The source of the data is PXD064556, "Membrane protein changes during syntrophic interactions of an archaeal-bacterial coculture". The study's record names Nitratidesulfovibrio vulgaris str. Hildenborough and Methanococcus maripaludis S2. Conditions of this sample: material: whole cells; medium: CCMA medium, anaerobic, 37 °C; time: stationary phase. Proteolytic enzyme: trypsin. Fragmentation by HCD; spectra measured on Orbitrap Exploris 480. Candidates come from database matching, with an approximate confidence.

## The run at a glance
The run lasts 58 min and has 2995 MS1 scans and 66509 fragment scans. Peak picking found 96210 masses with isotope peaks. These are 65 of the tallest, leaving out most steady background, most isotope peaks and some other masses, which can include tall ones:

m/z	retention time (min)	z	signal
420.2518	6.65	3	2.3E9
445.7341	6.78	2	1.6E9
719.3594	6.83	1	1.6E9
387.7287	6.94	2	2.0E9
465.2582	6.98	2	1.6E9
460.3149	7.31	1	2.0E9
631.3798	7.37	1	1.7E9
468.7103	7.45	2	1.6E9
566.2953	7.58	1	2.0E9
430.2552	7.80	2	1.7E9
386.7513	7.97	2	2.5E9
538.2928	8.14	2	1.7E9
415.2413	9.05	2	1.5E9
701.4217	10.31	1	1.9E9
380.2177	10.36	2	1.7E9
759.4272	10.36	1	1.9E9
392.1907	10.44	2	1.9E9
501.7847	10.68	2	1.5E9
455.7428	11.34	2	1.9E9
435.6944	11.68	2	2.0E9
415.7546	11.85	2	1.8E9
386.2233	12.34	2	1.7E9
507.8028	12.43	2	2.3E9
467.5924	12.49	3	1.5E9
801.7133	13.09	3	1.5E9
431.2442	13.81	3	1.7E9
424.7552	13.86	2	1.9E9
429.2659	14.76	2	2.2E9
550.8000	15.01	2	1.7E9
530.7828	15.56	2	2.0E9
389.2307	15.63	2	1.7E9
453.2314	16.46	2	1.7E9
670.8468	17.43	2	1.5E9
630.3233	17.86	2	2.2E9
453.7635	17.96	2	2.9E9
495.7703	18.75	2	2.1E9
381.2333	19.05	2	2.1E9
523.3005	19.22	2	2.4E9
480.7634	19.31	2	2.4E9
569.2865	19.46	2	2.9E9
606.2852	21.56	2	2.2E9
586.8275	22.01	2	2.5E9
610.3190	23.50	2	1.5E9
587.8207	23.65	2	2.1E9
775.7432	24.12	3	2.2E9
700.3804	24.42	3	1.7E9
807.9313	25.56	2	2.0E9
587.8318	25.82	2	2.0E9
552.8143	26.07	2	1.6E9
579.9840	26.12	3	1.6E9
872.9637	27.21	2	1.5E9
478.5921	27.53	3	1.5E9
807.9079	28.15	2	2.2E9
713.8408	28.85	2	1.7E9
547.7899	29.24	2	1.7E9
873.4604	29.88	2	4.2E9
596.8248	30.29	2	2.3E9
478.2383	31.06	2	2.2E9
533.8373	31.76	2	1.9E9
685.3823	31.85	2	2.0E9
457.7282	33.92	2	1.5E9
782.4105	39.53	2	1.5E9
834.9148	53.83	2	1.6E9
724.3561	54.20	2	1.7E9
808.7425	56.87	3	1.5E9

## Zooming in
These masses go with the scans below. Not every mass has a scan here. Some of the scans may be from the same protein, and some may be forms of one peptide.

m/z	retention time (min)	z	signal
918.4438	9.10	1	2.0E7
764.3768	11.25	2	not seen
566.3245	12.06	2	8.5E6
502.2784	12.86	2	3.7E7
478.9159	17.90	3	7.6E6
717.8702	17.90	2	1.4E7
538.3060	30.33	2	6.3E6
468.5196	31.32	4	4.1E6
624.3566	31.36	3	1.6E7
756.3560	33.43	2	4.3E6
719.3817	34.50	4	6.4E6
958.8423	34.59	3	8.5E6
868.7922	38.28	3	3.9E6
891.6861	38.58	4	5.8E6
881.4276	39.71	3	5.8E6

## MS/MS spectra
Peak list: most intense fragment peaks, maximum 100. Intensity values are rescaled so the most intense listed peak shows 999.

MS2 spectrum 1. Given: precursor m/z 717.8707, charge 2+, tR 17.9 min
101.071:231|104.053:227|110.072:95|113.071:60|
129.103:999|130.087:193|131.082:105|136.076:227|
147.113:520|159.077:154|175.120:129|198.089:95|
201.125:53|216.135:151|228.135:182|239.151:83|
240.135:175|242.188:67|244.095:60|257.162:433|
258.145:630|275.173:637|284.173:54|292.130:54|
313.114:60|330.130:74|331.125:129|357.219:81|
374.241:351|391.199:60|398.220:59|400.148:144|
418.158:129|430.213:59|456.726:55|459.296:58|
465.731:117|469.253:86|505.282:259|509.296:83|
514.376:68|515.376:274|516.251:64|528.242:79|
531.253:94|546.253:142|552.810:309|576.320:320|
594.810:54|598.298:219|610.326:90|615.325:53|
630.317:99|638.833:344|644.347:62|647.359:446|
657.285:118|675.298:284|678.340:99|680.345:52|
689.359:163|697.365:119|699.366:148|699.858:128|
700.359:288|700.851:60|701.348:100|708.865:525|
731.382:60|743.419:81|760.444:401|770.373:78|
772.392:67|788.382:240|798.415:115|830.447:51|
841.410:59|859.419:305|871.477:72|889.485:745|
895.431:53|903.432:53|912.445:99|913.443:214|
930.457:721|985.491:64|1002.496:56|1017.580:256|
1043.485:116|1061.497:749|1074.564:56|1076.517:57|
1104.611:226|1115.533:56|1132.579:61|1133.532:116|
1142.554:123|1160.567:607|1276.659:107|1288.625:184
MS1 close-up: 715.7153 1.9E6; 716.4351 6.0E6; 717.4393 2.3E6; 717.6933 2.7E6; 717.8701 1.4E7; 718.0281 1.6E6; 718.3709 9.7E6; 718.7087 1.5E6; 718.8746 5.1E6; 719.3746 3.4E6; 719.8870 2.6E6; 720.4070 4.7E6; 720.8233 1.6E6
Proposed sequence: GTGDSKELAAMVQK
Probability: 99%
Other contenders: none in contention
Marked peaks: 101.071 -> immonium Q, 104.053 -> immonium M, 129.103 -> y1-H2O+, 130.087 -> y1-NH3+, 131.082 -> a2+, 147.113 -> y1+, 159.077 -> b2+, 198.089 -> b3-H2O+, 216.135 -> internal SK, 228.135 -> internal VQ, 257.162 -> y2-H2O+, 258.145 -> y2-NH3+, 275.173 -> y2+, 313.114 -> b4-H2O+, 331.125 -> b4+, 357.219 -> y3-NH3+, 374.241 -> y3+, 400.148 -> b5-H2O+, 418.158 -> b5+, 430.213 -> b9++, 456.726 -> b10-H2O++, 465.731 -> b10++, 505.282 -> y4+, 509.296 -> y9++, 528.242 -> b6-H2O+, 531.253 -> b11++, 546.253 -> b6+, 552.810 -> y10++, 576.320 -> y5+, 610.326 -> y11++, 638.833 -> y12++, 647.359 -> y6+, 657.285 -> b7-H2O+, 675.298 -> b7+, 689.359 -> y13++, 708.865 -> precursor-H2O++, 743.419 -> y7-NH3+, 760.444 -> y7+, 770.373 -> b8-H2O+, 788.382 -> b8+, 841.410 -> b9-H2O+, 859.419 -> b9+, 871.477 -> y8-H2O+, 889.485 -> y8+, 912.445 -> b10-H2O+, 930.457 -> b10+, 1017.580 -> y9+, 1043.485 -> b11-H2O+, 1061.497 -> b11+, 1104.611 -> y10+, 1142.554 -> b12-H2O+, 1160.567 -> b12+, 1276.659 -> y12+, 1288.625 -> b13+

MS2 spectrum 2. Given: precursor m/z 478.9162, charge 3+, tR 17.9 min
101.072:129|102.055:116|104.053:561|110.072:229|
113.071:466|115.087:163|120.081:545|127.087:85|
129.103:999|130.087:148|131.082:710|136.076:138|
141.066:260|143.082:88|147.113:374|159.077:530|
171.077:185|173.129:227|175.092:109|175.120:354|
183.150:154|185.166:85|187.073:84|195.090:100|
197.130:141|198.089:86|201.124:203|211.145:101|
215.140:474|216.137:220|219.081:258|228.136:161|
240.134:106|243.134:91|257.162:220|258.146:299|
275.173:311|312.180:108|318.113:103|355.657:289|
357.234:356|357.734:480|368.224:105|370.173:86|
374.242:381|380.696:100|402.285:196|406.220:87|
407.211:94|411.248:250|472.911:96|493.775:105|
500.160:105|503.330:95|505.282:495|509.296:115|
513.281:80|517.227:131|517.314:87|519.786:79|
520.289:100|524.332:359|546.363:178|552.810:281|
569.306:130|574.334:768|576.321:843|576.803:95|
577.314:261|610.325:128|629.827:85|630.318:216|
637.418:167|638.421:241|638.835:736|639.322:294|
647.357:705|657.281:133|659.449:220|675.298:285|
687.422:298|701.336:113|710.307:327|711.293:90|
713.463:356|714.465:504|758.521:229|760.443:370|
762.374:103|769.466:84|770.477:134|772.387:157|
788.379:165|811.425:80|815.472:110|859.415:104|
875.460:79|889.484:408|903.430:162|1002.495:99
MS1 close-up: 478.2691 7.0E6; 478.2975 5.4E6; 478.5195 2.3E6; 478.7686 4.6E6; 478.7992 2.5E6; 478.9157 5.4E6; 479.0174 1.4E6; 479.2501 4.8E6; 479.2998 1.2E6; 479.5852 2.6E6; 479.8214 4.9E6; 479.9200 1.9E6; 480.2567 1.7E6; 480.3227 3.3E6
Same neutral mass as scan 1, at another charge and at about the same time. The peaks in common include scan 1's y5+, y6+, y7+, y8+, y9++, y10++, y11++ and y12++.
Proposed sequence: GTGDSKELAAMVQK
Probability: 99%
Other contenders: none in contention
Marked peaks: 101.072 -> immonium Q, 102.055 -> immonium E, 104.053 -> immonium M, 129.103 -> y1-H2O+, 130.087 -> y1-NH3+, 131.082 -> a2+, 141.066 -> b2-H2O+, 147.113 -> y1+, 159.077 -> b2+, 198.089 -> b3-H2O+, 257.162 -> y2-H2O+, 258.146 -> y2-NH3+, 275.173 -> y2+, 374.242 -> y3+, 472.911 -> precursor-H2O+++, 505.282 -> y4+, 509.296 -> y9++, 552.810 -> y10++, 576.321 -> y5+, 610.325 -> y11++, 629.827 -> y12-H2O++, 638.835 -> y12++, 647.357 -> y6+, 657.281 -> b7-H2O+, 675.298 -> b7+, 760.443 -> y7+, 788.379 -> b8+, 859.415 -> b9+, 889.484 -> y8+
Looks chimeric with: FGHKPLMINNAIGDKVR (4+, m/z 478.27): 175.120 -> y1+, 402.285 -> y3+, 517.314 -> y4+, 574.334 -> y5+, 687.422 -> y6+

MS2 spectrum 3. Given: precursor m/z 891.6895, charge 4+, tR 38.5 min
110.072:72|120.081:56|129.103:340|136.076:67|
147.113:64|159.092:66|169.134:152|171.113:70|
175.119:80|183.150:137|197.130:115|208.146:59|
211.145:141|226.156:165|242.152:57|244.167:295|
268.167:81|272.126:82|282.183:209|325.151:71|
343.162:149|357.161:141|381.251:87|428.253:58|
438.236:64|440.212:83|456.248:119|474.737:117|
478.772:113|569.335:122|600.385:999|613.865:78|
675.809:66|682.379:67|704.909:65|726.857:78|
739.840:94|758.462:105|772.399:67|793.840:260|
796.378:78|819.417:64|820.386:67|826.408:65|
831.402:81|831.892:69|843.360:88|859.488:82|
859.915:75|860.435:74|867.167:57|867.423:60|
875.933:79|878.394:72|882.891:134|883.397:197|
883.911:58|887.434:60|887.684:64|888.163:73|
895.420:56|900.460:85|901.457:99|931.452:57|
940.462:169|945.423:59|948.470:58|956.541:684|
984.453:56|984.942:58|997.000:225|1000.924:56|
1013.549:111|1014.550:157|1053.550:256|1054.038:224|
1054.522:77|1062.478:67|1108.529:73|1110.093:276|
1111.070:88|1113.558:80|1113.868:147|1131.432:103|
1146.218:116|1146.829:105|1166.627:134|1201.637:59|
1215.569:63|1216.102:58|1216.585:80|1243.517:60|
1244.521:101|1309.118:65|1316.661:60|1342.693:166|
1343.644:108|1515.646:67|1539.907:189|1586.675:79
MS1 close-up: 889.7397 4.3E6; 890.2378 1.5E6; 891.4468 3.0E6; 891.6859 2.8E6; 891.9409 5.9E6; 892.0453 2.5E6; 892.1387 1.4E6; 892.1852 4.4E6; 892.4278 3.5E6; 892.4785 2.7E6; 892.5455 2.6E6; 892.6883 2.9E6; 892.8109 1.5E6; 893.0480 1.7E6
Proposed sequence: no reliable match

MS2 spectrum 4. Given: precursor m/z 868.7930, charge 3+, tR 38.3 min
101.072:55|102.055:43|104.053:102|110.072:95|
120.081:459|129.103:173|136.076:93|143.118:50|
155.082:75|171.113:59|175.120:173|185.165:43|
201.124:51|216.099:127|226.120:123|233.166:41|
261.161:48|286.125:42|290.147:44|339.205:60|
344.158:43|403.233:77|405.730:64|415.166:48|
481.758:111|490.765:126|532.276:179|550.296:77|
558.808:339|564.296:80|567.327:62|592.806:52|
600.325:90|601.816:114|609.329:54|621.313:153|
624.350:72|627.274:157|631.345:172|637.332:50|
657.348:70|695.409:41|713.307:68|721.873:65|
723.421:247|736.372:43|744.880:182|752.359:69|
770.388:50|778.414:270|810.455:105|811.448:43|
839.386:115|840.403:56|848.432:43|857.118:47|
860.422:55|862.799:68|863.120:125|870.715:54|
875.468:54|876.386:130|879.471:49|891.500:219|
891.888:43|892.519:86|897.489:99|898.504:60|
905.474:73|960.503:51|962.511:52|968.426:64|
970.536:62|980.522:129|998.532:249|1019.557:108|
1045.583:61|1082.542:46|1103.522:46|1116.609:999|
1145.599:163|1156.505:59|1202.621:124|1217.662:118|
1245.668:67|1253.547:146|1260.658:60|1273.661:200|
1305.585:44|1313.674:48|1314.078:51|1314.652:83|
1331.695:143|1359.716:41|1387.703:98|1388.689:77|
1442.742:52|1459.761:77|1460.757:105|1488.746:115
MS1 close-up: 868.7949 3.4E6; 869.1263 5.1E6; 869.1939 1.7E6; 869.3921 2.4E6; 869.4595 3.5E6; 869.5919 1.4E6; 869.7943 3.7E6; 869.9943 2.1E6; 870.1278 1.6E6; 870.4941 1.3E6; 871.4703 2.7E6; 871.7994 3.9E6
Proposed sequence: RPELAGVSSTFGANTPQLFVELDR
Probability: 99%
Other contenders: none in contention
Marked peaks: 101.072 -> immonium Q, 102.055 -> immonium E, 120.081 -> immonium F, 175.120 -> y1+, 216.099 -> internal NT, 226.120 -> internal PQ, 233.166 -> internal LF-CO, 261.161 -> internal LF, 290.147 -> y2+, 339.205 -> internal PQL, 344.158 -> internal GANT, 403.233 -> y3+, 405.730 -> b8++, 490.765 -> b10-H2O++, 532.276 -> y4+, 550.296 -> b5-NH3+, 558.808 -> y9++, 564.296 -> b11-H2O++, 567.327 -> b5+, 592.806 -> b12-H2O++, 600.325 -> y10-H2O++, 601.816 -> b12++, 609.329 -> y10++, 624.350 -> b6+, 631.345 -> y5+, 637.332 -> b13++, 657.348 -> y11-H2O++, 721.873 -> y13-NH3++, 723.421 -> b7+, 736.372 -> b15-NH3++, 744.880 -> b15++, 778.414 -> y6+, 810.455 -> b8+, 848.432 -> b17-H2O++, 863.120 -> precursor-NH3+++, 879.471 -> b9-H2O+, 891.500 -> y7+, 897.489 -> b9+, 905.474 -> b18-NH3++, 970.536 -> a10+, 980.522 -> b10-H2O+, 998.532 -> b10+, 1019.557 -> y8+, 1116.609 -> y9+, 1145.599 -> b11+, 1202.621 -> b12+, 1217.662 -> y10+, 1245.668 -> a13+, 1273.661 -> b13+, 1331.695 -> y11+, 1359.716 -> a14+, 1387.703 -> b14+, 1442.742 -> y13-NH3+, 1459.761 -> y13+, 1460.757 -> a15+, 1488.746 -> b15+

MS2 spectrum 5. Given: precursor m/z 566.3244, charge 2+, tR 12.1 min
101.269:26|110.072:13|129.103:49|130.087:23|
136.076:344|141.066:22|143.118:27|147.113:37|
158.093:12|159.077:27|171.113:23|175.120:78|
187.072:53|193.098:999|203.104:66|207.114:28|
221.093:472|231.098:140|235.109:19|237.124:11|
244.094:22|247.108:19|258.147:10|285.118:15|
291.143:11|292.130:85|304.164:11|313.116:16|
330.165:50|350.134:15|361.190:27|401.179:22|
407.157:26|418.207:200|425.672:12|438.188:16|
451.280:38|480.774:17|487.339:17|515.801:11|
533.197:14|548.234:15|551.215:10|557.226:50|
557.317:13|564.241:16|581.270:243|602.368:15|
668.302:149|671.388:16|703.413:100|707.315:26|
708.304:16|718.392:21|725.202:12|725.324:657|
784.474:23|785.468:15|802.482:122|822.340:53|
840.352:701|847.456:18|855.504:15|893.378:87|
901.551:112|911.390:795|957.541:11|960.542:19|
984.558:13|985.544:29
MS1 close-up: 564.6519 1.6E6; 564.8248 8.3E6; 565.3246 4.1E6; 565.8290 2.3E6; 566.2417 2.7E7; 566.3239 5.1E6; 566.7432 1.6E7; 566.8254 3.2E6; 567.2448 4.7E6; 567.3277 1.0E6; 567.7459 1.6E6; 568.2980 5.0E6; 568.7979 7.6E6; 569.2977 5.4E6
Proposed sequence: TEVVTDRLAK
Probability: 90%
Other contenders: none in contention
Marked peaks: 129.103 -> y1-H2O+, 130.087 -> y1-NH3+, 147.113 -> y1+, 203.104 -> a2+, 231.098 -> b2+, 330.165 -> b3+, 451.280 -> y8++, 487.339 -> y4+, 515.801 -> y9++, 557.317 -> precursor-H2O++, 602.368 -> y5+, 703.413 -> y6+, 784.474 -> y7-H2O+, 802.482 -> y7+, 901.551 -> y8+, 957.541 -> a9+, 985.544 -> b9+
Looks chimeric with: GYADGSYGGER (2+, m/z 566.24): 175.120 -> y1+, 221.093 -> b2+, 292.130 -> b3+, 304.164 -> y2+, 407.157 -> b4+, 418.207 -> y4+, 551.215 -> b6+, 581.270 -> y5+, 668.302 -> y6+, 725.324 -> y7+, 840.352 -> y8+, 911.390 -> y9+

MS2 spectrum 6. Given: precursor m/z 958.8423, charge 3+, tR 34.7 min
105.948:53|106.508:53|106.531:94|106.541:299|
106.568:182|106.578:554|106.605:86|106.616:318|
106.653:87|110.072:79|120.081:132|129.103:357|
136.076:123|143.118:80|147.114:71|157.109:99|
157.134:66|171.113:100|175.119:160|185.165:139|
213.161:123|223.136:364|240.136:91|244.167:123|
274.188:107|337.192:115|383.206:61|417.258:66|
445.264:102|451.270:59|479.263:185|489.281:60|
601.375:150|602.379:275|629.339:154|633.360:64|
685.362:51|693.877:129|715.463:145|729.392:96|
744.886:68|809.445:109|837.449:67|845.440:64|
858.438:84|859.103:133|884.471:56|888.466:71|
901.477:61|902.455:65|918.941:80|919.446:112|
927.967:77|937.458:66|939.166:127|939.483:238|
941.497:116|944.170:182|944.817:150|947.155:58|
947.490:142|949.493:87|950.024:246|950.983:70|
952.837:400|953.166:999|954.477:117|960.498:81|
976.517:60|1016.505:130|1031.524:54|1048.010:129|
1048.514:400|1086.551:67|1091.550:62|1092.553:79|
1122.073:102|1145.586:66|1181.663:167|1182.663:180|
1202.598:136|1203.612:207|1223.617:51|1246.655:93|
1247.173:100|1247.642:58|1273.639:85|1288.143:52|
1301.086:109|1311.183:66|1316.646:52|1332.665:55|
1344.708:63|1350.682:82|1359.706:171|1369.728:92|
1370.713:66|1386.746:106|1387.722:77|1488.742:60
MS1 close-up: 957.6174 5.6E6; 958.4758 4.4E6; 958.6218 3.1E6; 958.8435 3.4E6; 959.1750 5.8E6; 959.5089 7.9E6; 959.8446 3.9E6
Relative to scan 4, this peptide measures about 270.15 Da heavier. Shared peaks include scan 4's b11+, b12+, b13+, b14+, b15+, b15++ and y1+. Moved by the same mass, divided by the ion's charge: that scan's y5+ to 901.477 (y7+ here), y9+ to 1386.746 (y11+ here), y9++ to 693.877 (y11++ here).
Proposed sequence: RPELAGVSSTFGANTPQLFVELDRNR
Probability: 90%
Other contenders: none in contention
Marked peaks: 120.081 -> immonium F, 157.109 -> y1-H2O+, 175.119 -> y1+, 223.136 -> y3++, 240.136 -> b4-NH3++, 337.192 -> y5++, 383.206 -> b3+, 445.264 -> y3+, 479.263 -> b4-NH3+, 685.362 -> y11-NH3++, 693.877 -> y11++, 744.886 -> b15++, 884.471 -> y7-NH3+, 901.477 -> y7+, 952.837 -> precursor-H2O+++, 953.166 -> precursor-NH3+++, 1031.524 -> y8-NH3+, 1092.553 -> b21-H2O++, 1145.586 -> b11+, 1202.598 -> b12+, 1246.655 -> y23++, 1273.639 -> b13+, 1311.183 -> y24++, 1350.682 -> b25++, 1359.706 -> y25++, 1369.728 -> y11-NH3+, 1386.746 -> y11+, 1387.722 -> b14+, 1488.742 -> b15+

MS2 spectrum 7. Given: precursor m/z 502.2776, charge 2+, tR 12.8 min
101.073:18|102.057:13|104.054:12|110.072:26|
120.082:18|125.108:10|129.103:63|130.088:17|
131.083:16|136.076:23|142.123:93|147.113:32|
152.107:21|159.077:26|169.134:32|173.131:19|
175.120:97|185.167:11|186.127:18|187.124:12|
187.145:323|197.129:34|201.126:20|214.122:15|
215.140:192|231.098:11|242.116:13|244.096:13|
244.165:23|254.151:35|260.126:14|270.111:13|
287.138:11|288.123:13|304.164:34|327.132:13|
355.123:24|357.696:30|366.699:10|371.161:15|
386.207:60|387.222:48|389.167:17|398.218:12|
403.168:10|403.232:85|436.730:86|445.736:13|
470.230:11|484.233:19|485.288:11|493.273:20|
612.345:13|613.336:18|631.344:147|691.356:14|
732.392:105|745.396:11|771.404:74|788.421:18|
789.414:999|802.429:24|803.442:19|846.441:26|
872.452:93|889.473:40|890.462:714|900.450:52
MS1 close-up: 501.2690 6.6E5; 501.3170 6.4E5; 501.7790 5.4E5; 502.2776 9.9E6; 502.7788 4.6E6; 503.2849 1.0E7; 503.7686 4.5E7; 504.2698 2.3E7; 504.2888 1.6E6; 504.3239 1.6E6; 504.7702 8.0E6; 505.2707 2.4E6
Proposed sequence: ITGTEVVER
Probability: 99%
Other contenders: none in contention
Marked peaks: 102.057 -> immonium E, 131.083 -> internal TG-CO, 159.077 -> internal TG, 175.120 -> y1+, 187.145 -> a2+, 197.129 -> b2-H2O+, 215.140 -> b2+, 231.098 -> internal TE, 242.116 -> internal TGT-H2O, 244.165 -> a3+, 254.151 -> b3-H2O+, 260.126 -> internal TGT, 270.111 -> internal GTE-H2O, 287.138 -> y2-NH3+, 288.123 -> internal GTE, 304.164 -> y2+, 357.696 -> y6-H2O++, 366.699 -> y6++, 386.207 -> y3-NH3+, 389.167 -> internal TGTE, 403.232 -> y3+, 436.730 -> y8-H2O++, 445.736 -> y8++, 493.273 -> precursor-H2O++, 613.336 -> y5-H2O+, 631.344 -> y5+, 732.392 -> y6+, 771.404 -> y7-H2O+, 789.414 -> y7+, 872.452 -> y8-H2O+, 890.462 -> y8+

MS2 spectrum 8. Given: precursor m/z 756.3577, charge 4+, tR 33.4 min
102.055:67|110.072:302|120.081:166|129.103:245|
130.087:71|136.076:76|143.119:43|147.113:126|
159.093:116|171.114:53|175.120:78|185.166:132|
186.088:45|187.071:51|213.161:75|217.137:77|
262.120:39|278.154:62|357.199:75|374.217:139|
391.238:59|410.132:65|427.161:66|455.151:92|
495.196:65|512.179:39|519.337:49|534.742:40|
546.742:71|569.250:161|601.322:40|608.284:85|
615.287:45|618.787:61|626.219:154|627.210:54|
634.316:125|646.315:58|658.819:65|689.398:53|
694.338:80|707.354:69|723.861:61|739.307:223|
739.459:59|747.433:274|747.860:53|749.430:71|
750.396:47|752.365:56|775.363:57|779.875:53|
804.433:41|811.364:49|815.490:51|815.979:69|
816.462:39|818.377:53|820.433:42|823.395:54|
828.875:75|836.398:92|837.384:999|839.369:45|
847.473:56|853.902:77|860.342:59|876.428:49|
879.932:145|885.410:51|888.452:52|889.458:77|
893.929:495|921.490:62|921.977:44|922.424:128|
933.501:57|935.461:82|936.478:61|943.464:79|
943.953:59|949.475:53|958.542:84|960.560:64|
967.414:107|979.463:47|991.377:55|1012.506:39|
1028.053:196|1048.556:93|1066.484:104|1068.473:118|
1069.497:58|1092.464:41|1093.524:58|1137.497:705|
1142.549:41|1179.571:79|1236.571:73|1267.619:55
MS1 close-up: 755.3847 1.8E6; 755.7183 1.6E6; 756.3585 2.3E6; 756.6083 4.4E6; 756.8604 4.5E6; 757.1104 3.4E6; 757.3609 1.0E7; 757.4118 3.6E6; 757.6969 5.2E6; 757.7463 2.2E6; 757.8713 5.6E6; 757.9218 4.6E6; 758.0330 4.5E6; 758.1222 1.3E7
Proposed sequence: unidentified

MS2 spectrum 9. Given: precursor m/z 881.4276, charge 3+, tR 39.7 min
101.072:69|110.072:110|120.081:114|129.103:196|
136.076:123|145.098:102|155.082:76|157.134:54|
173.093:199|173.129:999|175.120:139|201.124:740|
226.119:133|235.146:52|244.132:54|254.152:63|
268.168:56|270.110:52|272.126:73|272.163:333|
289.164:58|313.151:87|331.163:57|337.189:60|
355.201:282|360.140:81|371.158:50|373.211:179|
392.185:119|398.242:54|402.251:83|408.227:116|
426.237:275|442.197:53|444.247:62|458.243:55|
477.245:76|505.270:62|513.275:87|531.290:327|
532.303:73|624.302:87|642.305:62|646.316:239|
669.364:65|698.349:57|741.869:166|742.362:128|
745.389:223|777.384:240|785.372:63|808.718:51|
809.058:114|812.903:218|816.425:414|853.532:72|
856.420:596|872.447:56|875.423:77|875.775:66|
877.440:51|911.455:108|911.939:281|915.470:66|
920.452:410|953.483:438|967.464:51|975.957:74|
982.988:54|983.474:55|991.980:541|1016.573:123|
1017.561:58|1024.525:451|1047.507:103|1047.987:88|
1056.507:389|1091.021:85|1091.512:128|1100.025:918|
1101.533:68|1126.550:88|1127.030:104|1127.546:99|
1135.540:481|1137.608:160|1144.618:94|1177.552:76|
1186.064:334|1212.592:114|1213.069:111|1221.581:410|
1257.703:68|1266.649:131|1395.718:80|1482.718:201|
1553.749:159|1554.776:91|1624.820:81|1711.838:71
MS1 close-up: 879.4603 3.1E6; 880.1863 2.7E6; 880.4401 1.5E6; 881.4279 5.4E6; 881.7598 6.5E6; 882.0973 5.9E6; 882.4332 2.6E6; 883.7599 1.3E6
Proposed sequence: unknown

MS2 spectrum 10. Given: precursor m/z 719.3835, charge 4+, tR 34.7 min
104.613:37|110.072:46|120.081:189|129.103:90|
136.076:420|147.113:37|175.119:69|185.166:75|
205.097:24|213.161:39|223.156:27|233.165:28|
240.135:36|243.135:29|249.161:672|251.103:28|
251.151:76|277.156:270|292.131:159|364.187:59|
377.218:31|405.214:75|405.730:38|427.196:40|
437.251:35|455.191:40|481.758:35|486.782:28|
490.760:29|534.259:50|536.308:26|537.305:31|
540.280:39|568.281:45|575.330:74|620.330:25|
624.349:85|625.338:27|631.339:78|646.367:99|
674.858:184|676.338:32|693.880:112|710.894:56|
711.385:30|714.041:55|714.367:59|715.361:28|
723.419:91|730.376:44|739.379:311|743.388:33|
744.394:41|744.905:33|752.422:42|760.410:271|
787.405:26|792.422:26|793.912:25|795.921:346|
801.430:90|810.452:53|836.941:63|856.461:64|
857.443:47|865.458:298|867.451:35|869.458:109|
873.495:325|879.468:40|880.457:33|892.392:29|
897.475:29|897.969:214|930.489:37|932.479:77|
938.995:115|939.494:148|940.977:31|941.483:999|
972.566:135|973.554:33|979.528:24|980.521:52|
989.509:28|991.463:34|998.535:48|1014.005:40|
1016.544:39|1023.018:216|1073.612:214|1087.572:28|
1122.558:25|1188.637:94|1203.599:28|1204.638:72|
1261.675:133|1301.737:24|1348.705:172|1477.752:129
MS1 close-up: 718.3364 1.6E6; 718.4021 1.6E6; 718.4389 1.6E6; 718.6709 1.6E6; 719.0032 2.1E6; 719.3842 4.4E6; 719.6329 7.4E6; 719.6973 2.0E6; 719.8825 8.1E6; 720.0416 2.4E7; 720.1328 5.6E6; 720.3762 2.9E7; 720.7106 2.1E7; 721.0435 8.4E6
Compared with scan 4, the neutral mass is about 270.15 Da heavier. Shared peaks include that scan's b6+, b7+, b8+, b8++, b9+, b10+ and y1+. Shifted by that mass, divided by the ion's charge: that scan's y9++ to 693.880 (y11++ here), y10++ to 744.394 (y12++ here).
Proposed sequence: RPELAGVSSTFGANTPQLFVELDRNR
Probability: 90%
Other contenders: none in contention
Marked peaks: 120.081 -> immonium F, 175.119 -> y1+, 240.135 -> b4-NH3++, 405.730 -> b8++, 490.760 -> b10-H2O++, 624.349 -> b6+, 693.880 -> y11++, 723.419 -> b7+, 744.394 -> y12++, 792.422 -> y13-H2O++, 801.430 -> y13++, 810.452 -> b8+, 836.941 -> y14++, 856.461 -> y15-H2O++, 857.443 -> b17++, 865.458 -> y15++, 879.468 -> b9-H2O+, 880.457 -> b9-NH3+, 897.475 -> b9+, 930.489 -> y16-NH3++, 938.995 -> y16++, 939.494 -> y16++ isotope, 980.521 -> b10-H2O+, 989.509 -> y17++, 998.535 -> b10+

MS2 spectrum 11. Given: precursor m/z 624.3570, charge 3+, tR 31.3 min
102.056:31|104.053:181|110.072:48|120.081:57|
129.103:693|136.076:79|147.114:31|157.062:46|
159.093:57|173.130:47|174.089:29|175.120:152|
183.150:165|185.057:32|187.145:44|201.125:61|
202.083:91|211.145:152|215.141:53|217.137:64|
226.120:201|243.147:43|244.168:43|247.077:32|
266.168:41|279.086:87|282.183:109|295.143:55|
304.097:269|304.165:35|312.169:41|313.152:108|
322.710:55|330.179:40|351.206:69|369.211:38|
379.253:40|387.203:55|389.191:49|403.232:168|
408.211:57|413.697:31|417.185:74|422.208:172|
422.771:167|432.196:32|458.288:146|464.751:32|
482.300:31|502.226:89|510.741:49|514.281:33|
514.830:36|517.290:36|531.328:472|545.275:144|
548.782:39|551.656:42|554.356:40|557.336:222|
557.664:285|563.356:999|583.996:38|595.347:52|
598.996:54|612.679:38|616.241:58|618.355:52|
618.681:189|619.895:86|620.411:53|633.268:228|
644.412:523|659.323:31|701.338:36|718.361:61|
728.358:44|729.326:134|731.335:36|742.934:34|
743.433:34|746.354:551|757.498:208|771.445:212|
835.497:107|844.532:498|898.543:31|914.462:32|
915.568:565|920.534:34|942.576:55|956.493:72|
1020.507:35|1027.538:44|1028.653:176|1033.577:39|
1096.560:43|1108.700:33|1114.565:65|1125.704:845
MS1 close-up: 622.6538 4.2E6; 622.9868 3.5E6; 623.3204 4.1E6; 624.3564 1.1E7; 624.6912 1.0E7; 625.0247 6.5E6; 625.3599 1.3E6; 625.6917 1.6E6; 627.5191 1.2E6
Proposed sequence: SNKGDMIPLASLIKVER
Probability: 99%
Other contenders: none in contention
Marked peaks: 102.056 -> immonium E, 104.053 -> immonium M, 173.130 -> internal SL-CO, 174.089 -> a2+, 175.120 -> y1+, 183.150 -> internal IP-CO, 185.057 -> b2-NH3+, 201.125 -> internal SL, 202.083 -> b2+, 211.145 -> internal IP, 243.147 -> internal NK, 247.077 -> internal DM, 266.168 -> y4++, 282.183 -> internal PLA, 304.097 -> internal GDM, 304.165 -> y2+, 312.169 -> b3-H2O+, 313.152 -> b3-NH3+, 322.710 -> y5++, 330.179 -> b3+, 379.253 -> y6++, 387.203 -> b4+, 403.232 -> y3+, 413.697 -> b8-NH3++, 417.185 -> internal GDMI, 422.208 -> b8++, 422.771 -> y7++, 432.196 -> internal KGDM, 458.288 -> y8++, 482.300 -> internal PLASL, 502.226 -> b5+, 514.830 -> y9++, 531.328 -> y4+, 548.782 -> b11-H2O++, 554.356 -> y10-H2O++, 563.356 -> y10++, 595.347 -> y16+++, 616.241 -> b6-NH3+, 618.355 -> precursor-H2O+++, 618.681 -> precursor-NH3+++, 619.895 -> y11++, 633.268 -> b6+, 644.412 -> y5+, 718.361 -> a7+, 729.326 -> b7-NH3+, 742.934 -> y13++, 743.433 -> y13++ isotope, 746.354 -> b7+, 757.498 -> y6+, 771.445 -> y14++, 835.497 -> y15++, 844.532 -> y7+, 898.543 -> y8-NH3+, 915.568 -> y8+, 956.493 -> b9+, 1027.538 -> b10+, 1028.653 -> y9+, 1096.560 -> b11-H2O+, 1114.565 -> b11+, 1125.704 -> y10+

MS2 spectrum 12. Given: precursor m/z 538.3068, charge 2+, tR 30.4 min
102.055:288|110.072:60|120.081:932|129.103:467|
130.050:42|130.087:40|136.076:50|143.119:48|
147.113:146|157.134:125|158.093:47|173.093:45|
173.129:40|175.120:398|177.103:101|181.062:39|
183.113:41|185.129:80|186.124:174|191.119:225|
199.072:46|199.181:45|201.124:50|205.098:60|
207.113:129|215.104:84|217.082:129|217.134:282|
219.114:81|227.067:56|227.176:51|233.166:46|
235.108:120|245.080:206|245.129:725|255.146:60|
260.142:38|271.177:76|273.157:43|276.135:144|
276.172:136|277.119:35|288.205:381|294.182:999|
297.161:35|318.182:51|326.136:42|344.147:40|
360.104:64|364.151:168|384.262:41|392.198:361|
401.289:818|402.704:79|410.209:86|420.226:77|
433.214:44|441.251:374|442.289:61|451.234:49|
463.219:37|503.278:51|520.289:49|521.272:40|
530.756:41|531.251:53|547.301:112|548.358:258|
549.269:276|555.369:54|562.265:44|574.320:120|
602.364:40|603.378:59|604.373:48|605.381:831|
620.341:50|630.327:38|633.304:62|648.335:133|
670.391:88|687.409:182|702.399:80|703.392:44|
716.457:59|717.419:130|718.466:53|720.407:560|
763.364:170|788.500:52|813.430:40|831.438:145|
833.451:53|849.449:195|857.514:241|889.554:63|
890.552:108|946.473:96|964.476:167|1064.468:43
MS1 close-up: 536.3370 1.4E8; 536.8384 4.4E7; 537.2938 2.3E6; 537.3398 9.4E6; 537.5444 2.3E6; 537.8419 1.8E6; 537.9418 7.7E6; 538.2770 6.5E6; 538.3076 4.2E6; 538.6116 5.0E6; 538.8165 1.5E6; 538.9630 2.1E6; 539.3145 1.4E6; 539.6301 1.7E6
Proposed sequence: TDFKGRPVR
Probability: 30%
Other contenders: none in contention
Marked peaks: 120.081 -> immonium F, 158.093 -> y1-NH3+, 175.120 -> y1+, 199.072 -> b2-H2O+, 217.082 -> b2+, 364.151 -> b3+, 521.272 -> a5+, 531.251 -> b5-H2O+, 549.269 -> b5+
Looks chimeric with: GKSFEVDEDGFLLR (3+, m/z 537.94): 186.124 -> b2+, 273.157 -> b3+, 288.205 -> y2+, 401.289 -> y3+, 420.226 -> b4+, 548.358 -> y4+, 605.381 -> y5+, 648.335 -> b6+, 720.407 -> y6+, 763.364 -> b7+, 849.449 -> y7+, 964.476 -> y8+

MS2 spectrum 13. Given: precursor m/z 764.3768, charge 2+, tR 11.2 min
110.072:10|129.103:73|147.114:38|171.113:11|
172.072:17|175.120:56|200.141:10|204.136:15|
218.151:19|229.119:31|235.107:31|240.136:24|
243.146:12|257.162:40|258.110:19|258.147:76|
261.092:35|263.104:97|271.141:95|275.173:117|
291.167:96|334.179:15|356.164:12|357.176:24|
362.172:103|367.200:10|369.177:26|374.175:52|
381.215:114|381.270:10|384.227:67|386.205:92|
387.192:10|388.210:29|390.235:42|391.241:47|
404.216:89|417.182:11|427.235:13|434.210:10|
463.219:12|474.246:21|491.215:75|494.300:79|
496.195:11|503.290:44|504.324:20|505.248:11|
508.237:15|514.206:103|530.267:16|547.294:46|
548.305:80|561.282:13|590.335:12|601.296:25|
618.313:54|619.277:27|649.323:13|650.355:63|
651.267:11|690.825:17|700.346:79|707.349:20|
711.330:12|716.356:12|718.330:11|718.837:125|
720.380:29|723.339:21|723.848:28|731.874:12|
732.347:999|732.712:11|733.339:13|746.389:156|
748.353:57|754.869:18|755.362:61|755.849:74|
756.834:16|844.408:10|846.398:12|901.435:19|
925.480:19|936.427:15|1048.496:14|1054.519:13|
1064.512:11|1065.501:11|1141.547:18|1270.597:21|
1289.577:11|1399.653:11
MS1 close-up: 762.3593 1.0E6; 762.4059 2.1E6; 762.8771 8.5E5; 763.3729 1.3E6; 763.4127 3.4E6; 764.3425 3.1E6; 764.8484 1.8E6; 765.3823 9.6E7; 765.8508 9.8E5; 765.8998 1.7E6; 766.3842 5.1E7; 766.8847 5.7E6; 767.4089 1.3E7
Proposed sequence: KEESESSYSVVQR
Probability: 90%
Other contenders: none in contention
Marked peaks: 175.120 -> y1+, 240.136 -> b2-H2O+, 258.147 -> b2+, 367.200 -> y6-H2O++, 369.177 -> b3-H2O+, 387.192 -> b3+, 755.362 -> precursor-H2O++, 755.849 -> precursor-NH3++, 925.480 -> y8+, 1054.519 -> y9+, 1141.547 -> y10+, 1270.597 -> y11+, 1399.653 -> y12+

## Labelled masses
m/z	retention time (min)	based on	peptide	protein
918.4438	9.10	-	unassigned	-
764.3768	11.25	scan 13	KEESESSYSVVQR	Multidrug resistance protein, putative (Q72G02)
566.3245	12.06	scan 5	TEVVTDRLAK	Multidrug resistance protein, putative (Q72G02)
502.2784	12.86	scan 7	ITGTEVVER	Multidrug resistance protein, putative (Q72G02)
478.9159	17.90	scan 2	GTGDSKELAAMVQK	Multidrug resistance protein, putative (Q72G02)
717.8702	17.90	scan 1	GTGDSKELAAMVQK	Multidrug resistance protein, putative (Q72G02)
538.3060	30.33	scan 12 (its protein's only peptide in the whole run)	TDFKGRPVR (only a guess)	HAMP domain protein (Q72WJ0), if the peptide is right (rests on one peptide)
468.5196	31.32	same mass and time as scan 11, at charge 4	SNKGDMIPLASLIKVER	Multidrug resistance protein, putative (Q72G02)
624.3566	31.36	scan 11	SNKGDMIPLASLIKVER	Multidrug resistance protein, putative (Q72G02)
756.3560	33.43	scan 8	unassigned	-
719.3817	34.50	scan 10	RPELAGVSSTFGANTPQLFVELDRNR	Multidrug resistance protein, putative (Q72G02)
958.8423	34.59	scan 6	RPELAGVSSTFGANTPQLFVELDRNR	Multidrug resistance protein, putative (Q72G02)
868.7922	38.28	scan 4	RPELAGVSSTFGANTPQLFVELDR	Multidrug resistance protein, putative (Q72G02)
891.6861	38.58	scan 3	unassigned	-
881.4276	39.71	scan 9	unassigned	-

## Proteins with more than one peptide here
- Scans 1, 2, 4, 5, 6, 7, 10, 11 and 13: 7 peptides of Multidrug resistance protein, putative (DVU_0061, Q72G02, Nitratidesulfovibrio vulgaris). These scans cover residues 584-593, 635-647, 685-698, 706-731 and 789-814 of its 1046 residues.